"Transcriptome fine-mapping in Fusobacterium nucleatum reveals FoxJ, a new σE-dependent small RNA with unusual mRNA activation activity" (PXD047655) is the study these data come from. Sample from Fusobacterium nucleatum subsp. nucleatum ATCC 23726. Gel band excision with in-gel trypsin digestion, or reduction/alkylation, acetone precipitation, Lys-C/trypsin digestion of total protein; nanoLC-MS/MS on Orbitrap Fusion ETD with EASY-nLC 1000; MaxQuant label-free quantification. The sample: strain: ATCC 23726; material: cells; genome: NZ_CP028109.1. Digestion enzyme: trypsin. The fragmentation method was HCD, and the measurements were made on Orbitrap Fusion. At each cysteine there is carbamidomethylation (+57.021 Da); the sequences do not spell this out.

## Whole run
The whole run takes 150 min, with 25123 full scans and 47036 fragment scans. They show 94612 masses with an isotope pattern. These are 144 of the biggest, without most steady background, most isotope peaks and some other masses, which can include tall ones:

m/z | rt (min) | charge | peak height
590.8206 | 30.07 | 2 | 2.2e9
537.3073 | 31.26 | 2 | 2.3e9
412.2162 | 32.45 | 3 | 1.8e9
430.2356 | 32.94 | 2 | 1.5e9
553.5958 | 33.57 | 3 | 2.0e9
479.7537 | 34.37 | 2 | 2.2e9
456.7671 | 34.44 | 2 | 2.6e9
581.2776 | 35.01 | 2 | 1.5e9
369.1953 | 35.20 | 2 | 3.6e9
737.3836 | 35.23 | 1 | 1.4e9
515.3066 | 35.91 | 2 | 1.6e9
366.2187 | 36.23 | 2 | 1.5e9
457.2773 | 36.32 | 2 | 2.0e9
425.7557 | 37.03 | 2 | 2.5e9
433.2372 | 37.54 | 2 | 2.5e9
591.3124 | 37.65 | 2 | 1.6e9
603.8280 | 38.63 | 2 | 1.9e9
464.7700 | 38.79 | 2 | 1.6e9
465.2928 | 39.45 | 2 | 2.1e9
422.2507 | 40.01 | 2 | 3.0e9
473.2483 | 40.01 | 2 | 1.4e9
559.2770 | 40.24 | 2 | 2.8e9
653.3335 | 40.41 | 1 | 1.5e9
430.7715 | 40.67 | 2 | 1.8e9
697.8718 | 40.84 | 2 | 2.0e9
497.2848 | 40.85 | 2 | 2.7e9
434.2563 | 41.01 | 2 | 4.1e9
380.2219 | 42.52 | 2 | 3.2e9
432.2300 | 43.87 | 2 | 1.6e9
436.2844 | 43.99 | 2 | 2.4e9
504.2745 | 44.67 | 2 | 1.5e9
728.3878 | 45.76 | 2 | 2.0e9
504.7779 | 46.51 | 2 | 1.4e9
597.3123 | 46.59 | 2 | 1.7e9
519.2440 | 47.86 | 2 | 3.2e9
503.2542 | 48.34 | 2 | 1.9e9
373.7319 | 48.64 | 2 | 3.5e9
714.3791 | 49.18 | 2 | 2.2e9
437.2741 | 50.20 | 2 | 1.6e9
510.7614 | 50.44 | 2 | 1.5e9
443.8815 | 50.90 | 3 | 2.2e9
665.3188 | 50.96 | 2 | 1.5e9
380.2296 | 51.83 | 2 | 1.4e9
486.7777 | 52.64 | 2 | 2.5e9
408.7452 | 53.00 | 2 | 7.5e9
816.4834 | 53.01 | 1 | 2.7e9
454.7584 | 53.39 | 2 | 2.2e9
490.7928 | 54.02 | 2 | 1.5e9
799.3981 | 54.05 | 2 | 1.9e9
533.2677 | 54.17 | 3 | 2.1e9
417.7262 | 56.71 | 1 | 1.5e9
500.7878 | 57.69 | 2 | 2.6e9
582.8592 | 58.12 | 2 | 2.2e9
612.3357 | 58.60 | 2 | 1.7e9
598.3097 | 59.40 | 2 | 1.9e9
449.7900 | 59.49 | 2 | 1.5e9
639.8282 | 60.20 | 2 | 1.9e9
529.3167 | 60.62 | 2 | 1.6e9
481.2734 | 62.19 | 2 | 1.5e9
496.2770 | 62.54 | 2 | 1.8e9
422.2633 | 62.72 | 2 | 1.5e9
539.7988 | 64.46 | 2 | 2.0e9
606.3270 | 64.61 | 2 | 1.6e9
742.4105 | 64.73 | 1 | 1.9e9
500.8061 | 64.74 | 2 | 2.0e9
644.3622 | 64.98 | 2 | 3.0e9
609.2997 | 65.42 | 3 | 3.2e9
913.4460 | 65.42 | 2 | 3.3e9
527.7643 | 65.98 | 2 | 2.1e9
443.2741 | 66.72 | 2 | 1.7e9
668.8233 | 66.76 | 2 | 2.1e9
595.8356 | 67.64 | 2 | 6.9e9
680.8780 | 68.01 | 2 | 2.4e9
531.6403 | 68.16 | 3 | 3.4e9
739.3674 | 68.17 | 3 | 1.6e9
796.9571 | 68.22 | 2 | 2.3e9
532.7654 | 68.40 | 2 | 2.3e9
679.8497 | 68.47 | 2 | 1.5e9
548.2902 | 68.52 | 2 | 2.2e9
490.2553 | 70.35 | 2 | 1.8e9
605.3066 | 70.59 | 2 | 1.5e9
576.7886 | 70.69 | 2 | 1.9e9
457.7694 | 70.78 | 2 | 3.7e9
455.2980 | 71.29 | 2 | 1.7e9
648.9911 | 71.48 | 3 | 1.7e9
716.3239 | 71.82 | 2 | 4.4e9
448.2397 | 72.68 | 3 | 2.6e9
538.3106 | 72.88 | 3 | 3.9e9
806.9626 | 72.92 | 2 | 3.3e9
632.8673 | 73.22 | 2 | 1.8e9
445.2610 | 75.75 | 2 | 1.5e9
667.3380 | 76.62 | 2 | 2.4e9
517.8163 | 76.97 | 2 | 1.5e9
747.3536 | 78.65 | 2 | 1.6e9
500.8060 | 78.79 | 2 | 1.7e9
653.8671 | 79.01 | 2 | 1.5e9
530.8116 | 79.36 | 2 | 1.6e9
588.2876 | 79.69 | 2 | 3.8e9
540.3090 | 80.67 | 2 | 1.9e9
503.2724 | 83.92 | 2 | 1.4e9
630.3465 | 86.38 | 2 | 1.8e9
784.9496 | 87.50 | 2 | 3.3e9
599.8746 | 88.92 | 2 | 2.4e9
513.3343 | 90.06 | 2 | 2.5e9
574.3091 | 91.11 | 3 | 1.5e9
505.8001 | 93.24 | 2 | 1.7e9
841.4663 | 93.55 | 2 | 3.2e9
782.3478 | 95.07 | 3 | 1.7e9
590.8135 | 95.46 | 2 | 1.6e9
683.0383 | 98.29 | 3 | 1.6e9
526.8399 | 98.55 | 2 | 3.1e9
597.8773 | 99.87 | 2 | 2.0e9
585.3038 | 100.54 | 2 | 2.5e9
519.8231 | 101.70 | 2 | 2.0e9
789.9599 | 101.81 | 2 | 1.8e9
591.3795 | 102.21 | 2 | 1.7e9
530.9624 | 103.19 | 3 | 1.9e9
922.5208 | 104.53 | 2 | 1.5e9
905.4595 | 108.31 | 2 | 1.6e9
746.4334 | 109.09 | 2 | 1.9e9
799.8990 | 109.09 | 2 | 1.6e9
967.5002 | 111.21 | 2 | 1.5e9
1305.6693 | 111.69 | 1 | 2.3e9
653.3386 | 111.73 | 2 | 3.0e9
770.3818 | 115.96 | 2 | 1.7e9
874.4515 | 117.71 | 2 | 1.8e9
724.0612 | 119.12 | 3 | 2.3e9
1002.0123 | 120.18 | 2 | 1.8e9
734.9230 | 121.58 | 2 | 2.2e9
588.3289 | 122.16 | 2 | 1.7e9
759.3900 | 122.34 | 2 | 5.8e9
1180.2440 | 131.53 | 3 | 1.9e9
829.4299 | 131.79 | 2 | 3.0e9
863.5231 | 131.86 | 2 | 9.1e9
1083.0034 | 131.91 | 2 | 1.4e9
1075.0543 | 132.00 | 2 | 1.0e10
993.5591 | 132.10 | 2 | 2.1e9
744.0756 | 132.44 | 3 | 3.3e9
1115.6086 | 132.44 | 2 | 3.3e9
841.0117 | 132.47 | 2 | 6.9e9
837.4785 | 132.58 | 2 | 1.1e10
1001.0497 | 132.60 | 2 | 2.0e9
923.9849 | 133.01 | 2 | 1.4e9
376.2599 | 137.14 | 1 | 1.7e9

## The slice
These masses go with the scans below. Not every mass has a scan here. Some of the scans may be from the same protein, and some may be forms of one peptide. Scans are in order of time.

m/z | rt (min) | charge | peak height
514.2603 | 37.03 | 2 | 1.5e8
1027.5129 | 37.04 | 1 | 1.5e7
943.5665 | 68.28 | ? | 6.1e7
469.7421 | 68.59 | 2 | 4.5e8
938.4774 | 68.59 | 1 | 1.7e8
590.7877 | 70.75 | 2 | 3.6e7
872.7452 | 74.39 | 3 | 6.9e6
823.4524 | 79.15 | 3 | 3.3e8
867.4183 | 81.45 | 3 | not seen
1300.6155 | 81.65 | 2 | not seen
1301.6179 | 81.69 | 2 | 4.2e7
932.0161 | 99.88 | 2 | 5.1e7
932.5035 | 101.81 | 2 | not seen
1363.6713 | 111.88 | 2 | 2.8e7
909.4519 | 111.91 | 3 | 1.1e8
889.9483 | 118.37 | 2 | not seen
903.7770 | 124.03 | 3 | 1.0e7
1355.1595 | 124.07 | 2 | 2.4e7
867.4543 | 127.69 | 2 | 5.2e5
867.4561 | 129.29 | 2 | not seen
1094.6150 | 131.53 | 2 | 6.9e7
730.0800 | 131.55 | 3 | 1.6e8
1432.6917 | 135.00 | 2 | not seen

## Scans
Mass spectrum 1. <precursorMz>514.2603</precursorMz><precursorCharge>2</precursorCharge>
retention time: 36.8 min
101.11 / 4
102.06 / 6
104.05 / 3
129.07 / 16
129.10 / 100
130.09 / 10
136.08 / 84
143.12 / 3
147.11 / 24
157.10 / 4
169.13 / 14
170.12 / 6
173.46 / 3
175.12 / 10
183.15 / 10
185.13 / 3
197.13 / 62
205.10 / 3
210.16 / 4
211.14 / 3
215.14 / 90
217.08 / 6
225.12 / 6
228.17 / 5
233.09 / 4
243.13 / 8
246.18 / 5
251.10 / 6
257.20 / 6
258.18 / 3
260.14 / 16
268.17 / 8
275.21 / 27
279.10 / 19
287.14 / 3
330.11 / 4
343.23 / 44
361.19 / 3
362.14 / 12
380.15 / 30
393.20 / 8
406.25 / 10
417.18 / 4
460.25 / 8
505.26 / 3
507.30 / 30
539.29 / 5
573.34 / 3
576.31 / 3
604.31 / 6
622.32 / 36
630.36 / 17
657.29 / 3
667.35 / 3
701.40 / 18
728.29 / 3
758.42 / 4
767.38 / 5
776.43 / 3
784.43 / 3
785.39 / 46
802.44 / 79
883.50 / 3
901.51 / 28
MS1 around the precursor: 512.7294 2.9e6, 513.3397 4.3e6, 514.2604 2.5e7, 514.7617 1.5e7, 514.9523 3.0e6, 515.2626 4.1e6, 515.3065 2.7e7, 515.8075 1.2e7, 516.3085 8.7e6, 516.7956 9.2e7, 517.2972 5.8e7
Possible peptides:
1) EIYDTMKK (firm, 99%)
Protein: Pyridine nucleotide-disulfide oxidoreductase (trxB2, D5RD10)
Identified fragments:
mz,ion
129.10,y1-H2O
215.14,a2
136.08,immonium Y
785.39,y6
622.32,y5
380.15,internal-YDT
507.30,y4
275.21,y2
147.11,y1
279.10,internal-YD
260.14,internal-MK
362.14,internal-YDT-H2O
130.09,y1-NH3
406.25,y3
393.20,y6++
243.13,b2
604.31,y5-H2O
217.08,internal-DT
257.20,y2-H2O
251.10,internal-YD-CO
102.06,a1
225.12,b2-H2O
767.38,y6-H2O
101.11,immonium K
505.26,parent-H2O++
258.18,y2-NH3
104.05,immonium M
361.19,internal-TMK

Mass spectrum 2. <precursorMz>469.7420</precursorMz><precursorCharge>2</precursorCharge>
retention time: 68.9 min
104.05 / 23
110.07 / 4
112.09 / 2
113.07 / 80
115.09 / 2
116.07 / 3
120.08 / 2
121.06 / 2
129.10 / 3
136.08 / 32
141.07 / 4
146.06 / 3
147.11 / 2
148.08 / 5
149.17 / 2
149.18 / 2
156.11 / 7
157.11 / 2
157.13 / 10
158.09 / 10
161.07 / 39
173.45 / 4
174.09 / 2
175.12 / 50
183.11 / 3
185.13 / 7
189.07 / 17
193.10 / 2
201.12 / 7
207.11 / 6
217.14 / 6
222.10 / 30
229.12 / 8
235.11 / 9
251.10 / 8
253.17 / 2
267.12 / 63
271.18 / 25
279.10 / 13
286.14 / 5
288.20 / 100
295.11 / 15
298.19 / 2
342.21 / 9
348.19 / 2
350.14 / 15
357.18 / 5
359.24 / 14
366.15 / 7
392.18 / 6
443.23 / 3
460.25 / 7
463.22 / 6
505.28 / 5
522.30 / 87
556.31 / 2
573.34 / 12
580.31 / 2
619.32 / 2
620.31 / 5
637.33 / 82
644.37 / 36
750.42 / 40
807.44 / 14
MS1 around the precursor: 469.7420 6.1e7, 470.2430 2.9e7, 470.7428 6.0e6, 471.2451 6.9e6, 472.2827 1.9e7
Possible peptides:
1) MYAIGDIR (firm, 98%)
Protein: Pyridine nucleotide-disulfide oxidoreductase (trxB2, D5RD10)
Identified fragments:
mz,ion
288.20,y2
267.12,a2
175.12,y1
644.37,y6
136.08,immonium Y
271.18,y2-NH3
104.05,immonium M
295.11,b2
807.44,y7
573.34,y5
157.13,internal-AI-CO
158.09,y1-NH3
235.11,internal-YA
229.12,internal-DI
185.13,internal-AI
366.15,b3
460.25,y4
201.12,internal-DI-CO
207.11,internal-YA-CO
286.14,internal-IGD
357.18,internal-AIGD
443.23,y4-NH3
112.09,immonium R-NH3
157.11,y1-H2O
556.31,y5-NH3
348.19,internal-YAI
Probable co-eluting peptide: GMIDYAIR, 2+, precursor 469.74. Ions: b2 189.07, y3 359.24, y4 522.30, y5 637.33, y6 750.42

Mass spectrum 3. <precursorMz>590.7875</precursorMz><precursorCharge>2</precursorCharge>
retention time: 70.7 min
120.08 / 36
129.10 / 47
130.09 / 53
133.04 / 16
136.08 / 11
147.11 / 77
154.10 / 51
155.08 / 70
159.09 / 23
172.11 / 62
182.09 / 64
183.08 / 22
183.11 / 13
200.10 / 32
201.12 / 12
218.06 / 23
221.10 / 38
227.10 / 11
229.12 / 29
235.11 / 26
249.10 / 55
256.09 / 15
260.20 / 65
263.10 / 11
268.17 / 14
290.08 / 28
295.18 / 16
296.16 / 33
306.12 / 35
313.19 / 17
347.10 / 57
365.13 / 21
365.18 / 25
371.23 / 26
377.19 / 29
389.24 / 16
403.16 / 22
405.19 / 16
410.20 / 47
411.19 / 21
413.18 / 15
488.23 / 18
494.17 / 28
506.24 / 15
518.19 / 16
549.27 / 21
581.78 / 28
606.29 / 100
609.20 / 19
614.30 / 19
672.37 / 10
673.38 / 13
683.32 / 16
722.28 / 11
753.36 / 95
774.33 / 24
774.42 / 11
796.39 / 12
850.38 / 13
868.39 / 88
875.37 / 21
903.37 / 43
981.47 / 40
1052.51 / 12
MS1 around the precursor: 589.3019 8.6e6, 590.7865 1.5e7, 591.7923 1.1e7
Possible peptides:
1) QALDFGCEIK (firm, 99%)
Protein: Pyridine nucleotide-disulfide oxidoreductase (trxB2, D5RD10)
Identified fragments:
mz,ion
606.29,y5
753.36,y6
868.39,y7
147.11,y1
260.20,y2
182.09,b2-H2O
172.11,a2
347.10,internal-GCE
130.09,y1-NH3
410.20,b4-H2O
129.10,y1-H2O
903.37,b8-H2O
981.47,y8
120.08,immonium F
296.16,b3-NH3
200.10,b2
229.12,internal-LD
494.17,internal-FGCE
581.78,parent-H2O++
290.08,internal-CE
235.11,internal-DF-CO
371.23,y3-H2O
774.33,b7-H2O
218.06,internal-GC
403.16,internal-CEI
183.08,b2-NH3
365.13,internal-FGC
411.19,b4-NH3
549.27,y4
614.30,b6-H2O
313.19,b3
389.24,y3
133.04,immonium C(cam)
295.18,b3-H2O
850.38,y7-H2O
201.12,internal-LD-CO
1052.51,y9
263.10,internal-DF

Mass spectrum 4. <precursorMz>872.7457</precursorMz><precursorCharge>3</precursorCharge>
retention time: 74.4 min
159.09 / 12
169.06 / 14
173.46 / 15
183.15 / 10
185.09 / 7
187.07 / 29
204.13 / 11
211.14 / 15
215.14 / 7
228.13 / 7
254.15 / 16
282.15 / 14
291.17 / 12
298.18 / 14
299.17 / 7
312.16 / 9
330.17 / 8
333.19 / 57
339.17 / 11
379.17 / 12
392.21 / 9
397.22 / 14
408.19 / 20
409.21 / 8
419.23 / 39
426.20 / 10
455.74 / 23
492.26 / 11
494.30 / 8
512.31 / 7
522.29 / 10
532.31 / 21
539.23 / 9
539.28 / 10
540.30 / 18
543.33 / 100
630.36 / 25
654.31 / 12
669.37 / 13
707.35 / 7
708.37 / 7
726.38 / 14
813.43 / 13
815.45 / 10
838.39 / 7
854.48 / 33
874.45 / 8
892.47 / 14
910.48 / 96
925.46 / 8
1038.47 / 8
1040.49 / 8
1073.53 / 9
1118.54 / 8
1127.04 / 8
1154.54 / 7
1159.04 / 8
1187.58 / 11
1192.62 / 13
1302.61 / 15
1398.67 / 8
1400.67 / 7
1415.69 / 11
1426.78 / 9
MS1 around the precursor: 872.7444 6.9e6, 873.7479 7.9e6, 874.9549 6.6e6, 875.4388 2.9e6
Possible peptides:
1) EGIGSMIM(ox)THQIDNYPGSHIGASGK (tentative, 60%)
2) EGIGSM(ox)IMTHQIDNYPGSHIGASGK (tentative, 40%)
Protein: Pyridine nucleotide-disulfide oxidoreductase (trxB2, D5RD10)
Identified fragments, taking the likeliest candidate:
mz,ion
910.48,y10
419.23,y5
187.07,b2
455.74,y10++
532.31,y6
1302.61,y13
169.06,b2-H2O
282.15,b3-H2O
892.47,y10-H2O
813.43,y9
669.37,y7
291.17,y3
379.17,internal-PGSH
1415.69,y14
204.13,y2
1187.58,y12
492.26,internal-PGSHI
339.17,b4-H2O
426.20,b5-H2O
1073.53,y11
1159.04,y22++
1127.04,y22-CH4SO++
1398.67,y14-NH3
228.13,internal-GIG
1154.54,b22-H2O++

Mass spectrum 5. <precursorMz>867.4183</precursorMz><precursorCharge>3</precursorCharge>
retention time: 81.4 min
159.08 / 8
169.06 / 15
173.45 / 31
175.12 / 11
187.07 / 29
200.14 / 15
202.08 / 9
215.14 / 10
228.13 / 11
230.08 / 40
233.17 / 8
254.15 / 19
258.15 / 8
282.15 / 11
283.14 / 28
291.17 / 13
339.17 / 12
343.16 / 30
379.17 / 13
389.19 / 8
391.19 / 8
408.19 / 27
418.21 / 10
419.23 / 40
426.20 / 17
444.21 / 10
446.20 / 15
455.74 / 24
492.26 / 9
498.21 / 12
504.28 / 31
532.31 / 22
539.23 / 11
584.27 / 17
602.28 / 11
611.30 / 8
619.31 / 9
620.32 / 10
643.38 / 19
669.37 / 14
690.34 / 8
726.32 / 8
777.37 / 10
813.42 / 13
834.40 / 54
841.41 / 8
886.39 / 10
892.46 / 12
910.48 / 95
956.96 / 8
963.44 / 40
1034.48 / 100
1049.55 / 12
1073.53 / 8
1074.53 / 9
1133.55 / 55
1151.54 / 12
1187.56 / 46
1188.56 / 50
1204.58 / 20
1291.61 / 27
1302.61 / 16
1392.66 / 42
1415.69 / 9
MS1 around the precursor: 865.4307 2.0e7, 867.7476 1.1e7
Possible peptides:
1) EGIGSMIMTHQIDNYPGSHIGASGK (good, 90%)
Protein: Pyridine nucleotide-disulfide oxidoreductase (trxB2, D5RD10)
Identified fragments:
mz,ion
910.48,y10
419.23,y5
187.07,b2
455.74,y10++
532.31,y6
584.27,b11-H2O++
426.20,b5-H2O
1302.61,y13
169.06,b2-H2O
669.37,y7
379.17,internal-PGSH
291.17,y3
813.42,y9
339.17,b4-H2O
498.21,internal-MTHQ
892.46,y10-H2O
228.13,internal-GIG
282.15,b3-H2O
444.21,b5
492.26,internal-PGSHI
1074.53,y11 isotope
1415.69,y14
389.19,internal-IGSM
1073.53,y11
159.08,a2
258.15,y6-NH3++
956.96,y18++
Probable co-eluting peptide: NDITSAVAEGSADISER, 2+, precursor 867.91. Ions: y1 175.12, b2 230.08, b3 343.16, y3 391.19, y4 504.28, b6 602.28, y5 619.31, y6 690.34, y7 777.37, y8 834.40, y9 963.44, y10 1034.48, y11 1133.55, y12 1204.58, y13 1291.61, y14 1392.66

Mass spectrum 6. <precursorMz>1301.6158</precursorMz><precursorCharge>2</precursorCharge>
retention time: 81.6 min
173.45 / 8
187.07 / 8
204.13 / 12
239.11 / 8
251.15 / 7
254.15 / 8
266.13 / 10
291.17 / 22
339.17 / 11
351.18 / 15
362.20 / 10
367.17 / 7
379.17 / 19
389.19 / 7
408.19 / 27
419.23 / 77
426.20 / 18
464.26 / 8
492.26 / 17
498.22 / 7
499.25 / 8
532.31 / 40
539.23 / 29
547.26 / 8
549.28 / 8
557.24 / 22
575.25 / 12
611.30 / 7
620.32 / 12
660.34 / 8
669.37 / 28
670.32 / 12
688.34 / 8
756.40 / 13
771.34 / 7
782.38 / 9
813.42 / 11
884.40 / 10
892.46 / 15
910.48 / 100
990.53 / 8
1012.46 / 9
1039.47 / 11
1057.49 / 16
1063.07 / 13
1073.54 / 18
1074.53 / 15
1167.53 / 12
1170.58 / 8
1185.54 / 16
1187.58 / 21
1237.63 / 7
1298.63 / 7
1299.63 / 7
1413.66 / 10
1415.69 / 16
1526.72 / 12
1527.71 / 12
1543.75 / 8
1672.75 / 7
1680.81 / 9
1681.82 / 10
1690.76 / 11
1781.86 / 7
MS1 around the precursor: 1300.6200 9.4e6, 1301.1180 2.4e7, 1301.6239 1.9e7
Possible peptides:
1) EGIGSMVM(ox)THQIDNYPGSHIGASGK (good, 90%)
Protein: a variant or close relative of Pyridine nucleotide-disulfide oxidoreductase (trxB2, D5RD10)
Identified fragments:
mz,ion
910.48,y10
419.23,y5
532.31,y6
669.37,y7
557.24,b6-H2O
291.17,y3
1187.58,y12
379.17,internal-PGSH
1073.54,y11
426.20,b5-H2O
492.26,internal-PGSHI
1415.69,y14
892.46,y10-H2O
756.40,y8
1527.71,y15-NH3 isotope
575.25,b6
1526.72,y15-NH3
204.13,y2
339.17,b4-H2O
813.42,y9
1681.82,y16 isotope
266.13,internal-HQ
362.20,y4
1680.81,y16
549.28,internal-PGSHIG
1543.75,y15
239.11,internal-TH
547.26,a6
187.07,b2
251.15,internal-HI
1781.86,y17
367.17,internal-THQ
389.19,internal-IGSM

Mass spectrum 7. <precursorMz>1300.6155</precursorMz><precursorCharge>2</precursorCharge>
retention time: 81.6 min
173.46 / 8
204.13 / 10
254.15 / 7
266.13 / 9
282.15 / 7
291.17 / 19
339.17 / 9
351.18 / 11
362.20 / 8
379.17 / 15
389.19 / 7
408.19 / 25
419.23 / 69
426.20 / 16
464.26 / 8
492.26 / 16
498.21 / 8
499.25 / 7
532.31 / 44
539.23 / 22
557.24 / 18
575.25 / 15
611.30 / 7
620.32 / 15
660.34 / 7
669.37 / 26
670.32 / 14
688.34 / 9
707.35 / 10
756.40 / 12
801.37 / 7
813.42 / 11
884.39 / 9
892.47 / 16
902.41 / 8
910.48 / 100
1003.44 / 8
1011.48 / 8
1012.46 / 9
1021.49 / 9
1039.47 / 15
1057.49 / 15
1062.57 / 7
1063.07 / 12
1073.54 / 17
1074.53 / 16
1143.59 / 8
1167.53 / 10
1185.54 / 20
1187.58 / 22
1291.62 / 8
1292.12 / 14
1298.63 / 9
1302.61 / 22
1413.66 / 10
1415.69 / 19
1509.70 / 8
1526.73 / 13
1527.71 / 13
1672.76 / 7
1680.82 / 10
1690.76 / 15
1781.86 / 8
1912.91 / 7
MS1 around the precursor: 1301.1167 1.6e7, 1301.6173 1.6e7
Same neutral mass as scan 5, at another charge and at about the same time. The peaks in common include that scan's y5, y6, y7, y9, y10, y11, y13 and y14.
Possible peptides:
1) EGIGSMIMTHQIDNYPGSHIGASGK (firm, 99%)
Protein: Pyridine nucleotide-disulfide oxidoreductase (trxB2, D5RD10)
Identified fragments:
mz,ion
910.48,y10
419.23,y5
532.31,y6
669.37,y7
1187.58,y12
1302.61,y13
1185.54,b11
291.17,y3
1415.69,y14
557.24,b6-H2O
1073.54,y11
892.47,y10-H2O
426.20,b5-H2O
492.26,internal-PGSHI
379.17,internal-PGSH
1039.47,b10-H2O
575.25,b6
1690.76,b15
1057.49,b10
670.32,b7-H2O
1292.12,parent-NH3++
1526.73,y15-NH3
1527.71,b14
756.40,y8
813.42,y9
1413.66,b13
204.13,y2
1680.82,y16
1167.53,b11-H2O
339.17,b4-H2O
1298.63,b12
688.34,b7
266.13,internal-HQ
498.21,internal-MTHQ
1781.86,y17
362.20,y4
1291.62,parent-H2O++
1509.70,b14-H2O
902.41,b9-H2O
660.34,a7
1672.76,b15-H2O
389.19,internal-IGSM
801.37,b8-H2O
282.15,b3-H2O
1912.91,y18

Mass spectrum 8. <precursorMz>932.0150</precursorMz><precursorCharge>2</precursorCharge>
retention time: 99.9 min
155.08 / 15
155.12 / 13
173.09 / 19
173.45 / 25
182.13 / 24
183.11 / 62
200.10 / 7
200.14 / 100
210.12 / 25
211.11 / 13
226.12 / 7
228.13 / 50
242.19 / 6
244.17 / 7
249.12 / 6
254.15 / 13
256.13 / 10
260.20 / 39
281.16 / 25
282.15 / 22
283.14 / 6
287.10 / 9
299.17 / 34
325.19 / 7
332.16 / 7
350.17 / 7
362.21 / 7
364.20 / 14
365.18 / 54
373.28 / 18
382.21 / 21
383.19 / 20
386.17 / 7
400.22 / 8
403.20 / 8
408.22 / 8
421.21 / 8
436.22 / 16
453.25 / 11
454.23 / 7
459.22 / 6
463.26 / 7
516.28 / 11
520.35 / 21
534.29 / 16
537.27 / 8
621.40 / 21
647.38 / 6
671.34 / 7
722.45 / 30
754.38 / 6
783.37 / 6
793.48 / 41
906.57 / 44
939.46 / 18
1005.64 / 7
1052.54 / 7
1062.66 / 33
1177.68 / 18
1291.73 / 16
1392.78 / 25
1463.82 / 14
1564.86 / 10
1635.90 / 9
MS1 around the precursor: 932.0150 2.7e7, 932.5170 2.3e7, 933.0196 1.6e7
Possible peptides:
1) QVATATNDGVIATTFILK (firm, 99%)
Protein: Pyridine nucleotide-disulfide oxidoreductase (trxB2, D5RD10)
Identified fragments:
mz,ion
200.14,a2
228.13,b2
906.57,y8
793.48,y7
260.20,y2
299.17,b3
1062.66,y10
722.45,y6
210.12,b2-H2O
281.16,b3-H2O
1392.78,y13
282.15,b3-NH3
621.40,y5
520.35,y4
382.21,b4-H2O
383.19,b4-NH3
173.09,internal-AT
1177.68,y11
939.46,b10-H2O
373.28,y3
1291.73,y12
155.08,internal-AT-H2O
1463.82,y14
211.11,b2-NH3
453.25,b5-H2O
1564.86,y15
1635.90,y16
287.10,internal-NDG
421.21,internal-ATTF
400.22,b4
362.21,internal-TFI
386.17,internal-NDGV
350.17,internal-TTF
1005.64,y9
463.26,internal-TTFI
332.16,internal-TTF-H2O
454.23,b5-NH3
1052.54,b11-H2O
783.37,b8-H2O
242.19,y2-H2O
249.12,internal-TF

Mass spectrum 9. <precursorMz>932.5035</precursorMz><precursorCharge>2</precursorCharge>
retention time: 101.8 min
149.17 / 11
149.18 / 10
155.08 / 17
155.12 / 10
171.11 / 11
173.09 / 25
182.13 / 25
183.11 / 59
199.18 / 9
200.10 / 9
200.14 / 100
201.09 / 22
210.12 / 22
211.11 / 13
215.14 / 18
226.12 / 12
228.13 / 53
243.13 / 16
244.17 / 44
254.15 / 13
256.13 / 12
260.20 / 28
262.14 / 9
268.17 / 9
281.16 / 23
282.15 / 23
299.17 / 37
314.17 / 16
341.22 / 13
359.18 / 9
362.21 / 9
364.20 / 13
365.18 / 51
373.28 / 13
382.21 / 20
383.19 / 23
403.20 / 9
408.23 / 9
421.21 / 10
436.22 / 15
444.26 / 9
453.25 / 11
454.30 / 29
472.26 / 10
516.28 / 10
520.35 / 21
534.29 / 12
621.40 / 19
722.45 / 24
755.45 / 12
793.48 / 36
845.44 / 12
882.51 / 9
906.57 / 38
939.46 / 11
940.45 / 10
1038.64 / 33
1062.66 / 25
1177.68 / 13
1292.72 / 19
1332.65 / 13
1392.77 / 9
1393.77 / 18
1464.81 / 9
Against scan 8, the neutral mass is about 0.98 Da heavier. The peaks in common include scan 8's y3, y4, y5, y6, y7, y8, y10 and y11. Moved by the same mass: that scan's y12 to 1292.72, y13 to 1393.77, y14 to 1464.81.
Possible peptides:
1) QVATATN(deam)DGVIATTFILK (firm, 99%)
Protein: Pyridine nucleotide-disulfide oxidoreductase (trxB2, D5RD10)
Identified fragments:
mz,ion
200.14,a2
228.13,b2
906.57,y8
299.17,b3
793.48,y7
260.20,y2
1062.66,y10
173.09,internal-AT
722.45,y6
383.19,b4-NH3
281.16,b3-H2O
282.15,b3-NH3
210.12,b2-H2O
520.35,y4
382.21,b4-H2O
1292.72,y12
621.40,y5
1393.77,y13
155.08,internal-AT-H2O
1177.68,y11
211.11,b2-NH3
341.22,internal-GVIA
373.28,y3
171.11,internal-VA
453.25,b5-H2O
421.21,internal-ATTF
940.45,b10-H2O
362.21,internal-TFI
1464.81,y14

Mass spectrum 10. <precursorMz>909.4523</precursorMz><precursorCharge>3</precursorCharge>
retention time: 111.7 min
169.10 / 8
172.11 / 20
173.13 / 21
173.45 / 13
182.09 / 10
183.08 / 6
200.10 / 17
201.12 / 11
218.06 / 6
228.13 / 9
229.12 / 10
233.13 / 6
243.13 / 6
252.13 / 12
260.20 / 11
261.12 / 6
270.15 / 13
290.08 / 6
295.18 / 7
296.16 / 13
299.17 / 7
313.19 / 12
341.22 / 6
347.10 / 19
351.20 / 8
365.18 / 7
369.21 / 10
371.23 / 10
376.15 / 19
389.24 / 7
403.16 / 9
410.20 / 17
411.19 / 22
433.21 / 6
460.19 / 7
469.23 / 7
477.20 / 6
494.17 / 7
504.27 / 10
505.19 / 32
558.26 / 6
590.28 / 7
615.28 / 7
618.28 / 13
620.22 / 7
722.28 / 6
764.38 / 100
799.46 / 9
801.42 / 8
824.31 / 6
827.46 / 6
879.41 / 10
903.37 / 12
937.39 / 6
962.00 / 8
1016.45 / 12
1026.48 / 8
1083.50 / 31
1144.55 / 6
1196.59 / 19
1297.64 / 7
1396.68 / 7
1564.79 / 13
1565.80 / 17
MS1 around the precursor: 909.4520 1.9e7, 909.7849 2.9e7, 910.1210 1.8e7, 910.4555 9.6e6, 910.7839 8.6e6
Relative to scan 3, this peptide measures about 1545.77 Da heavier. Recurring here: scan 3's b2, b3, y2 and y3.
Possible peptides:
1) QALDFGCEIKPATVLGFDPYDEIK (firm, 99%)
Protein: Pyridine nucleotide-disulfide oxidoreductase (trxB2, D5RD10)
Identified fragments:
mz,ion
764.38,y6
505.19,internal-PYDE
1083.50,y9
411.19,b4-NH3
173.13,internal-TV-CO
172.11,a2
376.15,internal-DPY
1196.59,y10
347.10,internal-GCE
200.10,b2
1565.80,y14 isotope
410.20,b4-H2O
1564.79,y14
296.16,b3-NH3
270.15,internal-PAT
618.28,internal-PYDEI
252.13,internal-PAT-H2O
1016.45,b9-H2O
903.37,b8-H2O
313.19,b3
201.12,internal-TV
260.20,y2
504.27,y4
879.41,y7
229.12,internal-LD
182.09,b2-H2O
371.23,y3-H2O
369.21,internal-PATV
403.16,internal-CEI
169.10,internal-PA
1026.48,y8
590.28,y10-NH3++
295.18,b3-H2O
494.17,internal-FGCE
615.28,b6-NH3
389.24,y3
460.19,internal-GCEI
290.08,internal-CE
218.06,internal-GC
261.12,internal-PY
233.13,internal-PY-CO
558.26,b5-NH3
183.08,b2-NH3
1144.55,b10-H2O
243.13,internal-EI
433.21,internal-LDFG

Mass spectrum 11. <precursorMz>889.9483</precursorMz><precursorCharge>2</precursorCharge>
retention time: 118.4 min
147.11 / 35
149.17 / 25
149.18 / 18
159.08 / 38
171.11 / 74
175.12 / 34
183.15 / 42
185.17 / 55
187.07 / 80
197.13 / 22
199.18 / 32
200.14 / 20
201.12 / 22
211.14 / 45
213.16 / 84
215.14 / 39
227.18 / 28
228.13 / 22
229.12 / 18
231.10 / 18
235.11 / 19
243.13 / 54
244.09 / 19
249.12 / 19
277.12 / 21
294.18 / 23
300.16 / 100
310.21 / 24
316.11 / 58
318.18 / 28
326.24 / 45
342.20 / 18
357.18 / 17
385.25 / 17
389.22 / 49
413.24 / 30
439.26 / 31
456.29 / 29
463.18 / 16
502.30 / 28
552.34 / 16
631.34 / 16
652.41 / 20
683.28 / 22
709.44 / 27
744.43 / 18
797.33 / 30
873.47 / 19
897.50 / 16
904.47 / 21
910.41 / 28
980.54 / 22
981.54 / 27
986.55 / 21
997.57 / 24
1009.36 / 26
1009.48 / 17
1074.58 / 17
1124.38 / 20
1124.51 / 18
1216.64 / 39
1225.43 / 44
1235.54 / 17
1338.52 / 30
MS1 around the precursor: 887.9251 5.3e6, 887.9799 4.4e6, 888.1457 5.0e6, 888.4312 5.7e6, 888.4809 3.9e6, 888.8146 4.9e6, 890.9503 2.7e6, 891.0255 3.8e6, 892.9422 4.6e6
Possible peptides:
1) GEEFVTELELEIAGNK with an M+1 precursor (firm, 99%)
Protein: Pyridine nucleotide-disulfide oxidoreductase (trxB2, D5RD10)
Identified fragments:
mz,ion
187.07,b2
316.11,b3
389.22,y4
1216.64,y11
159.08,a2
147.11,y1
318.18,y3
502.30,y5
986.55,y9
873.47,y8
744.43,y7
631.34,y6
463.18,b4

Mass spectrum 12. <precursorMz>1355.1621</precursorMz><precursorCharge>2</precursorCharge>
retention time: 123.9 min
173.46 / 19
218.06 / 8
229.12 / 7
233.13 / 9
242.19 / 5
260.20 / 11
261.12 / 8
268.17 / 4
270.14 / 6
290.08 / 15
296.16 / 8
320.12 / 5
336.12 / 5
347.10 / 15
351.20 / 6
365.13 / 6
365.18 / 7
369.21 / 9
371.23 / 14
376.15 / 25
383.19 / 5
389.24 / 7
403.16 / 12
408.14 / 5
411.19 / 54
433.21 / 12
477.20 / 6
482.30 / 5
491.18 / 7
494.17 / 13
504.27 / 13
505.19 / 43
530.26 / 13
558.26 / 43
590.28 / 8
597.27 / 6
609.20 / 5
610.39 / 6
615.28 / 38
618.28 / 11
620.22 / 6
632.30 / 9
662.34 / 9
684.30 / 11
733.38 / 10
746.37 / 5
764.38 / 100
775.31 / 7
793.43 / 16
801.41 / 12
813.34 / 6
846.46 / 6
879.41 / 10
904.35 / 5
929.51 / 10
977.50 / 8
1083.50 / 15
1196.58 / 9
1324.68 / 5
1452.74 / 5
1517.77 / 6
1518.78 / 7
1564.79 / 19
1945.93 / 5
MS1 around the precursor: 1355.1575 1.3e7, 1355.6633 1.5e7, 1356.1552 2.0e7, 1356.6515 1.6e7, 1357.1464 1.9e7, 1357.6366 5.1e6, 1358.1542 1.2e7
Against scan 10, the neutral mass is about 17.03 Da lighter. The peaks in common include that scan's y2, y3, y4, y6, y7, y9, y10 and y14. Moved by the same mass: scan 10's b3 to 296.16.
Possible peptides:
1) (pyro)-QALDFGCEIKPATVLGFDPYDEIK (firm, 99%)
Protein: Pyridine nucleotide-disulfide oxidoreductase (trxB2, D5RD10)
Identified fragments:
mz,ion
764.38,y6
411.19,b4
505.19,internal-PYDE
558.26,b5
615.28,b6
376.15,internal-DPY
1564.79,y14
347.10,internal-GCE
1083.50,y9
290.08,internal-CE
371.23,y3-H2O
494.17,internal-FGCE
530.26,a5
504.27,y4
403.16,internal-CEI
433.21,internal-LDFG
260.20,y2
618.28,internal-PYDEI
879.41,y7
369.21,internal-PATV
233.13,internal-PY-CO
1196.58,y10
296.16,b3
218.06,internal-GC
261.12,internal-PY
389.24,y3
491.18,internal-DPYD
229.12,internal-LD
775.31,b7
270.14,internal-PAT
365.13,internal-FGC
597.27,b6-H2O
482.30,internal-PATVL
242.19,y2-H2O
320.12,internal-DFG
904.35,b8
383.19,a4
746.37,y6-H2O
408.14,internal-YDE
1945.93,b18
268.17,a3

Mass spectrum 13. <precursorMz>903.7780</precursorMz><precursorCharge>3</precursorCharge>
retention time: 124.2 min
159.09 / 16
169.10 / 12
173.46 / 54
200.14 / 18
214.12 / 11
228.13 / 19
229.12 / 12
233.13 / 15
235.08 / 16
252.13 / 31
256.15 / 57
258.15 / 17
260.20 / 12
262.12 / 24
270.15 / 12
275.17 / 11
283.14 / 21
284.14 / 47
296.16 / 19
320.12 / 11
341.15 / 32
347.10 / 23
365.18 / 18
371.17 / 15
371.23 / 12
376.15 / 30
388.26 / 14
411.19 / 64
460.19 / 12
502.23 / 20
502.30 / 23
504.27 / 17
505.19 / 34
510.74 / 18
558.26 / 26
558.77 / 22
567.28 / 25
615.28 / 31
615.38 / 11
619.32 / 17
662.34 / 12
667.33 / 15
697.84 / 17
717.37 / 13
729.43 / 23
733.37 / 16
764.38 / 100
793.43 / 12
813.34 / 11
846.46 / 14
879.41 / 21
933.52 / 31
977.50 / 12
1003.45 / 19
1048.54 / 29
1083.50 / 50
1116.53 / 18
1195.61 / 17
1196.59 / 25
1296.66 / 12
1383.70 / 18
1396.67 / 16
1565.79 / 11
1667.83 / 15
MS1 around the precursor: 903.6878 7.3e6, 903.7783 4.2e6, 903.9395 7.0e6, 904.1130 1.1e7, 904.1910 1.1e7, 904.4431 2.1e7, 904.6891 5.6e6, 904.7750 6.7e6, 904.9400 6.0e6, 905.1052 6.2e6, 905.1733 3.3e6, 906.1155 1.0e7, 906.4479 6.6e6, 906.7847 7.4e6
The same neutral mass as scan 12, at another charge and at about the same time. Shared peaks include scan 12's b5, b6, y2, y4, y6, y7, y9 and y10.
Possible peptides:
1) (pyro)-QALDFGCEIKPATVLGFDPYDEIK (good, 90%)
Protein: Pyridine nucleotide-disulfide oxidoreductase (trxB2, D5RD10)
Identified fragments:
mz,ion
764.38,y6
411.19,b4
1083.50,y9
505.19,internal-PYDE
252.13,internal-PAT-H2O
615.28,b6
376.15,internal-DPY
558.26,b5
1196.59,y10
347.10,internal-GCE
879.41,y7
296.16,b3
504.27,y4
1396.67,b13-H2O
667.33,y5
260.20,y2
270.15,internal-PAT
371.23,y3-H2O
460.19,internal-GCEI
320.12,internal-DFG

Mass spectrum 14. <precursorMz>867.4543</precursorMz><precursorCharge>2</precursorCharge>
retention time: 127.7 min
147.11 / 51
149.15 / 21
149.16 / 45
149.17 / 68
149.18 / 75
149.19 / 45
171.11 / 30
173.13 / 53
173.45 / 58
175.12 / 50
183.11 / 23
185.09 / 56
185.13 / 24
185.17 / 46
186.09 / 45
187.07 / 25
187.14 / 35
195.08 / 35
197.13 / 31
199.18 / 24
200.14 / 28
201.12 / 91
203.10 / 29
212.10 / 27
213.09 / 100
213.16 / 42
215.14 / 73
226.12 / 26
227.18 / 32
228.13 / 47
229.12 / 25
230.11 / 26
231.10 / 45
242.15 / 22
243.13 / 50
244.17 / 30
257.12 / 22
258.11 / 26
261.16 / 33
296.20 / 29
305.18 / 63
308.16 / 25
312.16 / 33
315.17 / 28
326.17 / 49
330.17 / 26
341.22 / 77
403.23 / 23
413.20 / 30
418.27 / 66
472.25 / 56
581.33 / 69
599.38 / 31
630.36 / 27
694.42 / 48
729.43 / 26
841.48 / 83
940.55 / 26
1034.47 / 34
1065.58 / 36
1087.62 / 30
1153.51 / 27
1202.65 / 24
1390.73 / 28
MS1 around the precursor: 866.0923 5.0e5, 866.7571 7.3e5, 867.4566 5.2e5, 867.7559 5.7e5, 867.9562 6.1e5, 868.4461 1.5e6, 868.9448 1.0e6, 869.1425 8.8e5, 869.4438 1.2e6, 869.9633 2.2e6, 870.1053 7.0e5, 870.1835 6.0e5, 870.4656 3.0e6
Possible peptides:
1) ETISTDFVFLYLGTK (firm, 99%)
Protein: Pyridine nucleotide-disulfide oxidoreductase (trxB2, D5RD10)
Identified fragments:
mz,ion
213.09,b2-H2O
841.48,y7
581.33,y5
418.27,y4
305.18,y3
147.11,y1
326.17,b3-H2O
694.42,y6
231.10,b2
413.20,b4-H2O
1087.62,y9
203.10,a2
1390.73,y12
940.55,y8
1202.65,y10

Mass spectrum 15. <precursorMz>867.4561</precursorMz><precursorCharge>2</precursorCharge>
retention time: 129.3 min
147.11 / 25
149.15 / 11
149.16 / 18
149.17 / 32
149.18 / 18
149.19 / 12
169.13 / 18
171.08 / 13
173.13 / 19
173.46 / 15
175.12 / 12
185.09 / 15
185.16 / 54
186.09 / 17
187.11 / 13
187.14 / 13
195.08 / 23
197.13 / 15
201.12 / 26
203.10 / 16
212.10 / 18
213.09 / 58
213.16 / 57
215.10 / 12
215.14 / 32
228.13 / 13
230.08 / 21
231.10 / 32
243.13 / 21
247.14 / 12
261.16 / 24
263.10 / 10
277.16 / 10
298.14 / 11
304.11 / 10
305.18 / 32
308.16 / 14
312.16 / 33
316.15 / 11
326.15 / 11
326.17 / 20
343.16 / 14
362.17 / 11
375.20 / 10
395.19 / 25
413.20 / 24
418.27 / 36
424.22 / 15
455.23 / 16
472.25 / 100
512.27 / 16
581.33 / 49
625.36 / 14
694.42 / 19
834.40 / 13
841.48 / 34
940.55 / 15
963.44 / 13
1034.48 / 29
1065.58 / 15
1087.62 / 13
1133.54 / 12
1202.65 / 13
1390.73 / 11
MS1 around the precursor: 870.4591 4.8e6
The same precursor as scan 14, but 2 min later. Shared peaks include scan 14's y4, y5, y6, y7, y8, y9, y10 and y12.
Possible peptides:
1) ETISTDFVFLYLGTK (firm, 99%)
Protein: Pyridine nucleotide-disulfide oxidoreductase (trxB2, D5RD10)
Identified fragments:
mz,ion
213.09,b2-H2O
581.33,y5
418.27,y4
841.48,y7
305.18,y3
231.10,b2
147.11,y1
413.20,b4-H2O
326.17,b3-H2O
694.42,y6
203.10,a2
424.22,internal-FLY
940.55,y8
1202.65,y10
1087.62,y9
362.17,internal-DFV
1390.73,y12
304.11,internal-STD

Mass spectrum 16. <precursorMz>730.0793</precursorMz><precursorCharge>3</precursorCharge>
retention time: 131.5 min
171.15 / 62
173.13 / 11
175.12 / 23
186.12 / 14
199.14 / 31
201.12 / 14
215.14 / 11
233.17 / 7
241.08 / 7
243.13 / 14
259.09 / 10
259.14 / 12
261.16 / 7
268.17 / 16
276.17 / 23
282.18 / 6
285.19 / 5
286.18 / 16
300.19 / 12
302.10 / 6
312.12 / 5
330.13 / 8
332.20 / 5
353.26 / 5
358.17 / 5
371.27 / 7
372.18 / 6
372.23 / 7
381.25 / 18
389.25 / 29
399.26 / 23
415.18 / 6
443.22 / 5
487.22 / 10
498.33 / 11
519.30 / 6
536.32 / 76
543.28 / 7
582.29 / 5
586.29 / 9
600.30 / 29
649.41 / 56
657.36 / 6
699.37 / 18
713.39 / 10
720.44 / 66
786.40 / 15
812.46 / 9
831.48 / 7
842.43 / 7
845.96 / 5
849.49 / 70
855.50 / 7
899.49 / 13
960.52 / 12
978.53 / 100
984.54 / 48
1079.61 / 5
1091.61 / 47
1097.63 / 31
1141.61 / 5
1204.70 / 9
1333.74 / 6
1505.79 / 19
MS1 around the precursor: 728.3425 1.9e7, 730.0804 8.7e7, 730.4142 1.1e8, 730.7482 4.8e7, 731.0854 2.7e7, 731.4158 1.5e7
Possible peptides:
1) VVSLVGKGDEIIEEALFLTR (firm, 99%)
Protein: Pyridine nucleotide-disulfide oxidoreductase (trxB2, D5RD10)
Identified fragments:
mz,ion
978.53,y8
536.32,y4
849.49,y7
720.44,y6
171.15,a2
649.41,y5
984.54,b10
1091.61,y9
1097.63,b11
199.14,b2
389.25,y3
175.12,y1
276.17,y2
399.26,b4
1505.79,y13
381.25,b4-H2O
268.17,b3-H2O
286.18,b3
186.12,y3-H2O++
243.13,internal-EI
201.12,internal-SL
960.52,y8-H2O
259.14,y2-NH3
300.19,internal-VSL
173.13,internal-SL-CO
215.14,internal-LT
498.33,b5
259.09,internal-EE
1204.70,y10
330.13,internal-EEA
371.27,a4
261.16,internal-LF
855.50,b9
831.48,y7-H2O
372.23,y3-NH3
233.17,internal-LF-CO
241.08,internal-EE-H2O
282.18,internal-VSL-H2O
1333.74,y11
415.18,internal-GDEI
519.30,y4-NH3
372.18,internal-IEE
302.10,internal-GDE
358.17,internal-GKGD
312.12,internal-EEA-H2O
285.19,internal-VGK
1079.61,b11-H2O
845.96,y15++
332.20,internal-ALF
443.22,internal-IEEA

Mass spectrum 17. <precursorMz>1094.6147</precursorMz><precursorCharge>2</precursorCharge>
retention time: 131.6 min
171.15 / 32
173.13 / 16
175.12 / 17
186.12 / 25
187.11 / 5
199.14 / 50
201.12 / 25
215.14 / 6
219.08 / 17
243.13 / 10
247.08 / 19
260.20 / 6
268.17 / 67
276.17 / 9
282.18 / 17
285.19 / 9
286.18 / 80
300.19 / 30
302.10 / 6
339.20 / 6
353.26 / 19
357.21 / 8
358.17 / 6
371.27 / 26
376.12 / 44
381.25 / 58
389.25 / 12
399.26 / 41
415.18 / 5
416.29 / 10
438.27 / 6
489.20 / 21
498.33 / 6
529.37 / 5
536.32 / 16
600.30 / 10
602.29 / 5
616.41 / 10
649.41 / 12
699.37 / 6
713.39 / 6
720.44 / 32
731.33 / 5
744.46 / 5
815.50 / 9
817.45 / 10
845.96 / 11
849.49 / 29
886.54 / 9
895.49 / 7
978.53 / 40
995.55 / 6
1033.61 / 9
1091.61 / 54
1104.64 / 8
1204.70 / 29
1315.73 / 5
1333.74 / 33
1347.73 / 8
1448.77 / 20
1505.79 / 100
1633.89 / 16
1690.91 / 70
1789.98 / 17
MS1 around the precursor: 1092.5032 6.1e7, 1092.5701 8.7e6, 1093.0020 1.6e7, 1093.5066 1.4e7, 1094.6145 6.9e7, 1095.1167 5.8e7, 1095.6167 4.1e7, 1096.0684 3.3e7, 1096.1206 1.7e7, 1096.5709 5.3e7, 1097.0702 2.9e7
Same neutral mass as scan 16, in a different charge state and at about the same time. Shared peaks include scan 16's y6, y7, y8, y9, y10, y11, y13 and y15++.
Possible peptides:
1) VVSLVGKGDEIIEEALFLTR (firm, 99%)
Protein: Pyridine nucleotide-disulfide oxidoreductase (trxB2, D5RD10)
Identified fragments:
mz,ion
1505.79,y13
286.18,b3
1690.91,y15
268.17,b3-H2O
381.25,b4-H2O
1091.61,y9
199.14,b2
399.26,b4
978.53,y8
1333.74,y11
720.44,y6
171.15,a2
300.19,internal-VSL
1204.70,y10
849.49,y7
371.27,a4
201.12,internal-SL
186.12,internal-GK
1448.77,y12
1789.98,y16
282.18,internal-VSL-H2O
175.12,y1
173.13,internal-SL-CO
536.32,y4
1633.89,y14
389.25,y3
649.41,y5
845.96,y15++
817.45,y14++
243.13,internal-EI
285.19,internal-VGK
276.17,y2
357.21,internal-SLVG
895.49,y16++
498.33,b5
995.55,y18++
358.17,internal-GKGD
302.10,internal-GDE
215.14,internal-LT
187.11,internal-VS
415.18,internal-GDEI
1315.73,y11-H2O

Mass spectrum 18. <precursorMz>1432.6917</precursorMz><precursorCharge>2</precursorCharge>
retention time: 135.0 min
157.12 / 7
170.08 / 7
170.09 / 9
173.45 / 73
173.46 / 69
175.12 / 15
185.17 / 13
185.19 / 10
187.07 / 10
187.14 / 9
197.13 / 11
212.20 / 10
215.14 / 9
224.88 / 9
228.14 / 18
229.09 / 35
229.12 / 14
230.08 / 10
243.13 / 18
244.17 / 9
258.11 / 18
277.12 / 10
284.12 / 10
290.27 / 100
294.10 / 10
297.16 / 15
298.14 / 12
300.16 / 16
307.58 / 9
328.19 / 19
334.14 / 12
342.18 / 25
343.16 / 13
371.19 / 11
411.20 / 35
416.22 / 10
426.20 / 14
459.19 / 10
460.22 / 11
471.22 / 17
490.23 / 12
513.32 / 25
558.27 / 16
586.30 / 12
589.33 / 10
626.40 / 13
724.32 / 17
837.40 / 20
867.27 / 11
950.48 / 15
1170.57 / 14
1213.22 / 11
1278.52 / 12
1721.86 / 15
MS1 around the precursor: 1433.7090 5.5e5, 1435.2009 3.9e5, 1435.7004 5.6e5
Possible peptides:
1) NNIELYGEFVNLSEAGYIITDETMK with an M+1 precursor (tentative, 60%)
2) NNIELYGEFVNLSEAGYILTDETMK with an M+1 precursor (speculative, 25%)
Protein: Pyridine nucleotide-disulfide oxidoreductase (trxB2, D5RD10)
Identified fragments, taking the likeliest candidate:
mz,ion
229.09,b2
342.18,b3
837.40,y7
471.22,b4
724.32,y6
950.48,y8
1170.57,y10
490.23,y4-H2O

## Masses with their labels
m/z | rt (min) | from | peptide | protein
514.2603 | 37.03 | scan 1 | EIYDTMKK | trxB2
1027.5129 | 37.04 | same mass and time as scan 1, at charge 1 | EIYDTMKK | trxB2
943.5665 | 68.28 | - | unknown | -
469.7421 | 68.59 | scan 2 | MYAIGDIR | trxB2
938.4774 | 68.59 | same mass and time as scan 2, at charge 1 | MYAIGDIR | trxB2
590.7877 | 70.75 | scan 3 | QALDFGCEIK | trxB2
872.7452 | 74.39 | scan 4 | EGIGSMIM(ox)THQIDNYPGSHIGASGK (site uncertain) | trxB2
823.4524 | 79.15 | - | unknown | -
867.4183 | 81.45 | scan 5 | EGIGSMIMTHQIDNYPGSHIGASGK | trxB2
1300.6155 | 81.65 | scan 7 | EGIGSMIMTHQIDNYPGSHIGASGK | trxB2
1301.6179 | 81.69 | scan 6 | EGIGSMVM(ox)THQIDNYPGSHIGASGK | a variant or close relative of trxB2
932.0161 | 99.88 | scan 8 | QVATATNDGVIATTFILK | trxB2
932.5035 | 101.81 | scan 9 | QVATATN(deam)DGVIATTFILK | trxB2
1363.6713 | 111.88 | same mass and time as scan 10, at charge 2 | QALDFGCEIKPATVLGFDPYDEIK | trxB2
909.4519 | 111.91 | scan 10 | QALDFGCEIKPATVLGFDPYDEIK | trxB2
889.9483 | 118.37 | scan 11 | GEEFVTELELEIAGNK with an M+1 precursor | trxB2
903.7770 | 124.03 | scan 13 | (pyro)-QALDFGCEIKPATVLGFDPYDEIK | trxB2
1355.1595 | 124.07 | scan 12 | (pyro)-QALDFGCEIKPATVLGFDPYDEIK | trxB2
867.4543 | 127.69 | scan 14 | ETISTDFVFLYLGTK | trxB2
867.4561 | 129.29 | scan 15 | ETISTDFVFLYLGTK | trxB2
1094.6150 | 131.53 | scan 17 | VVSLVGKGDEIIEEALFLTR | trxB2
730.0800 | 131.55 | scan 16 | VVSLVGKGDEIIEEALFLTR | trxB2
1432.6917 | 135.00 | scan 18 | NNIELYGEFVNLSEAGYIITDETMK with an M+1 precursor (I or L uncertain) | trxB2

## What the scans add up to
- Scans 1, 2, 3, 4, 5, 6, 7, 8, 9, 10, 11, 12, 13, 14, 15, 16, 17 and 18: 11 peptides of Pyridine nucleotide-disulfide oxidoreductase (trxB2, D5RD10) or of its close relatives.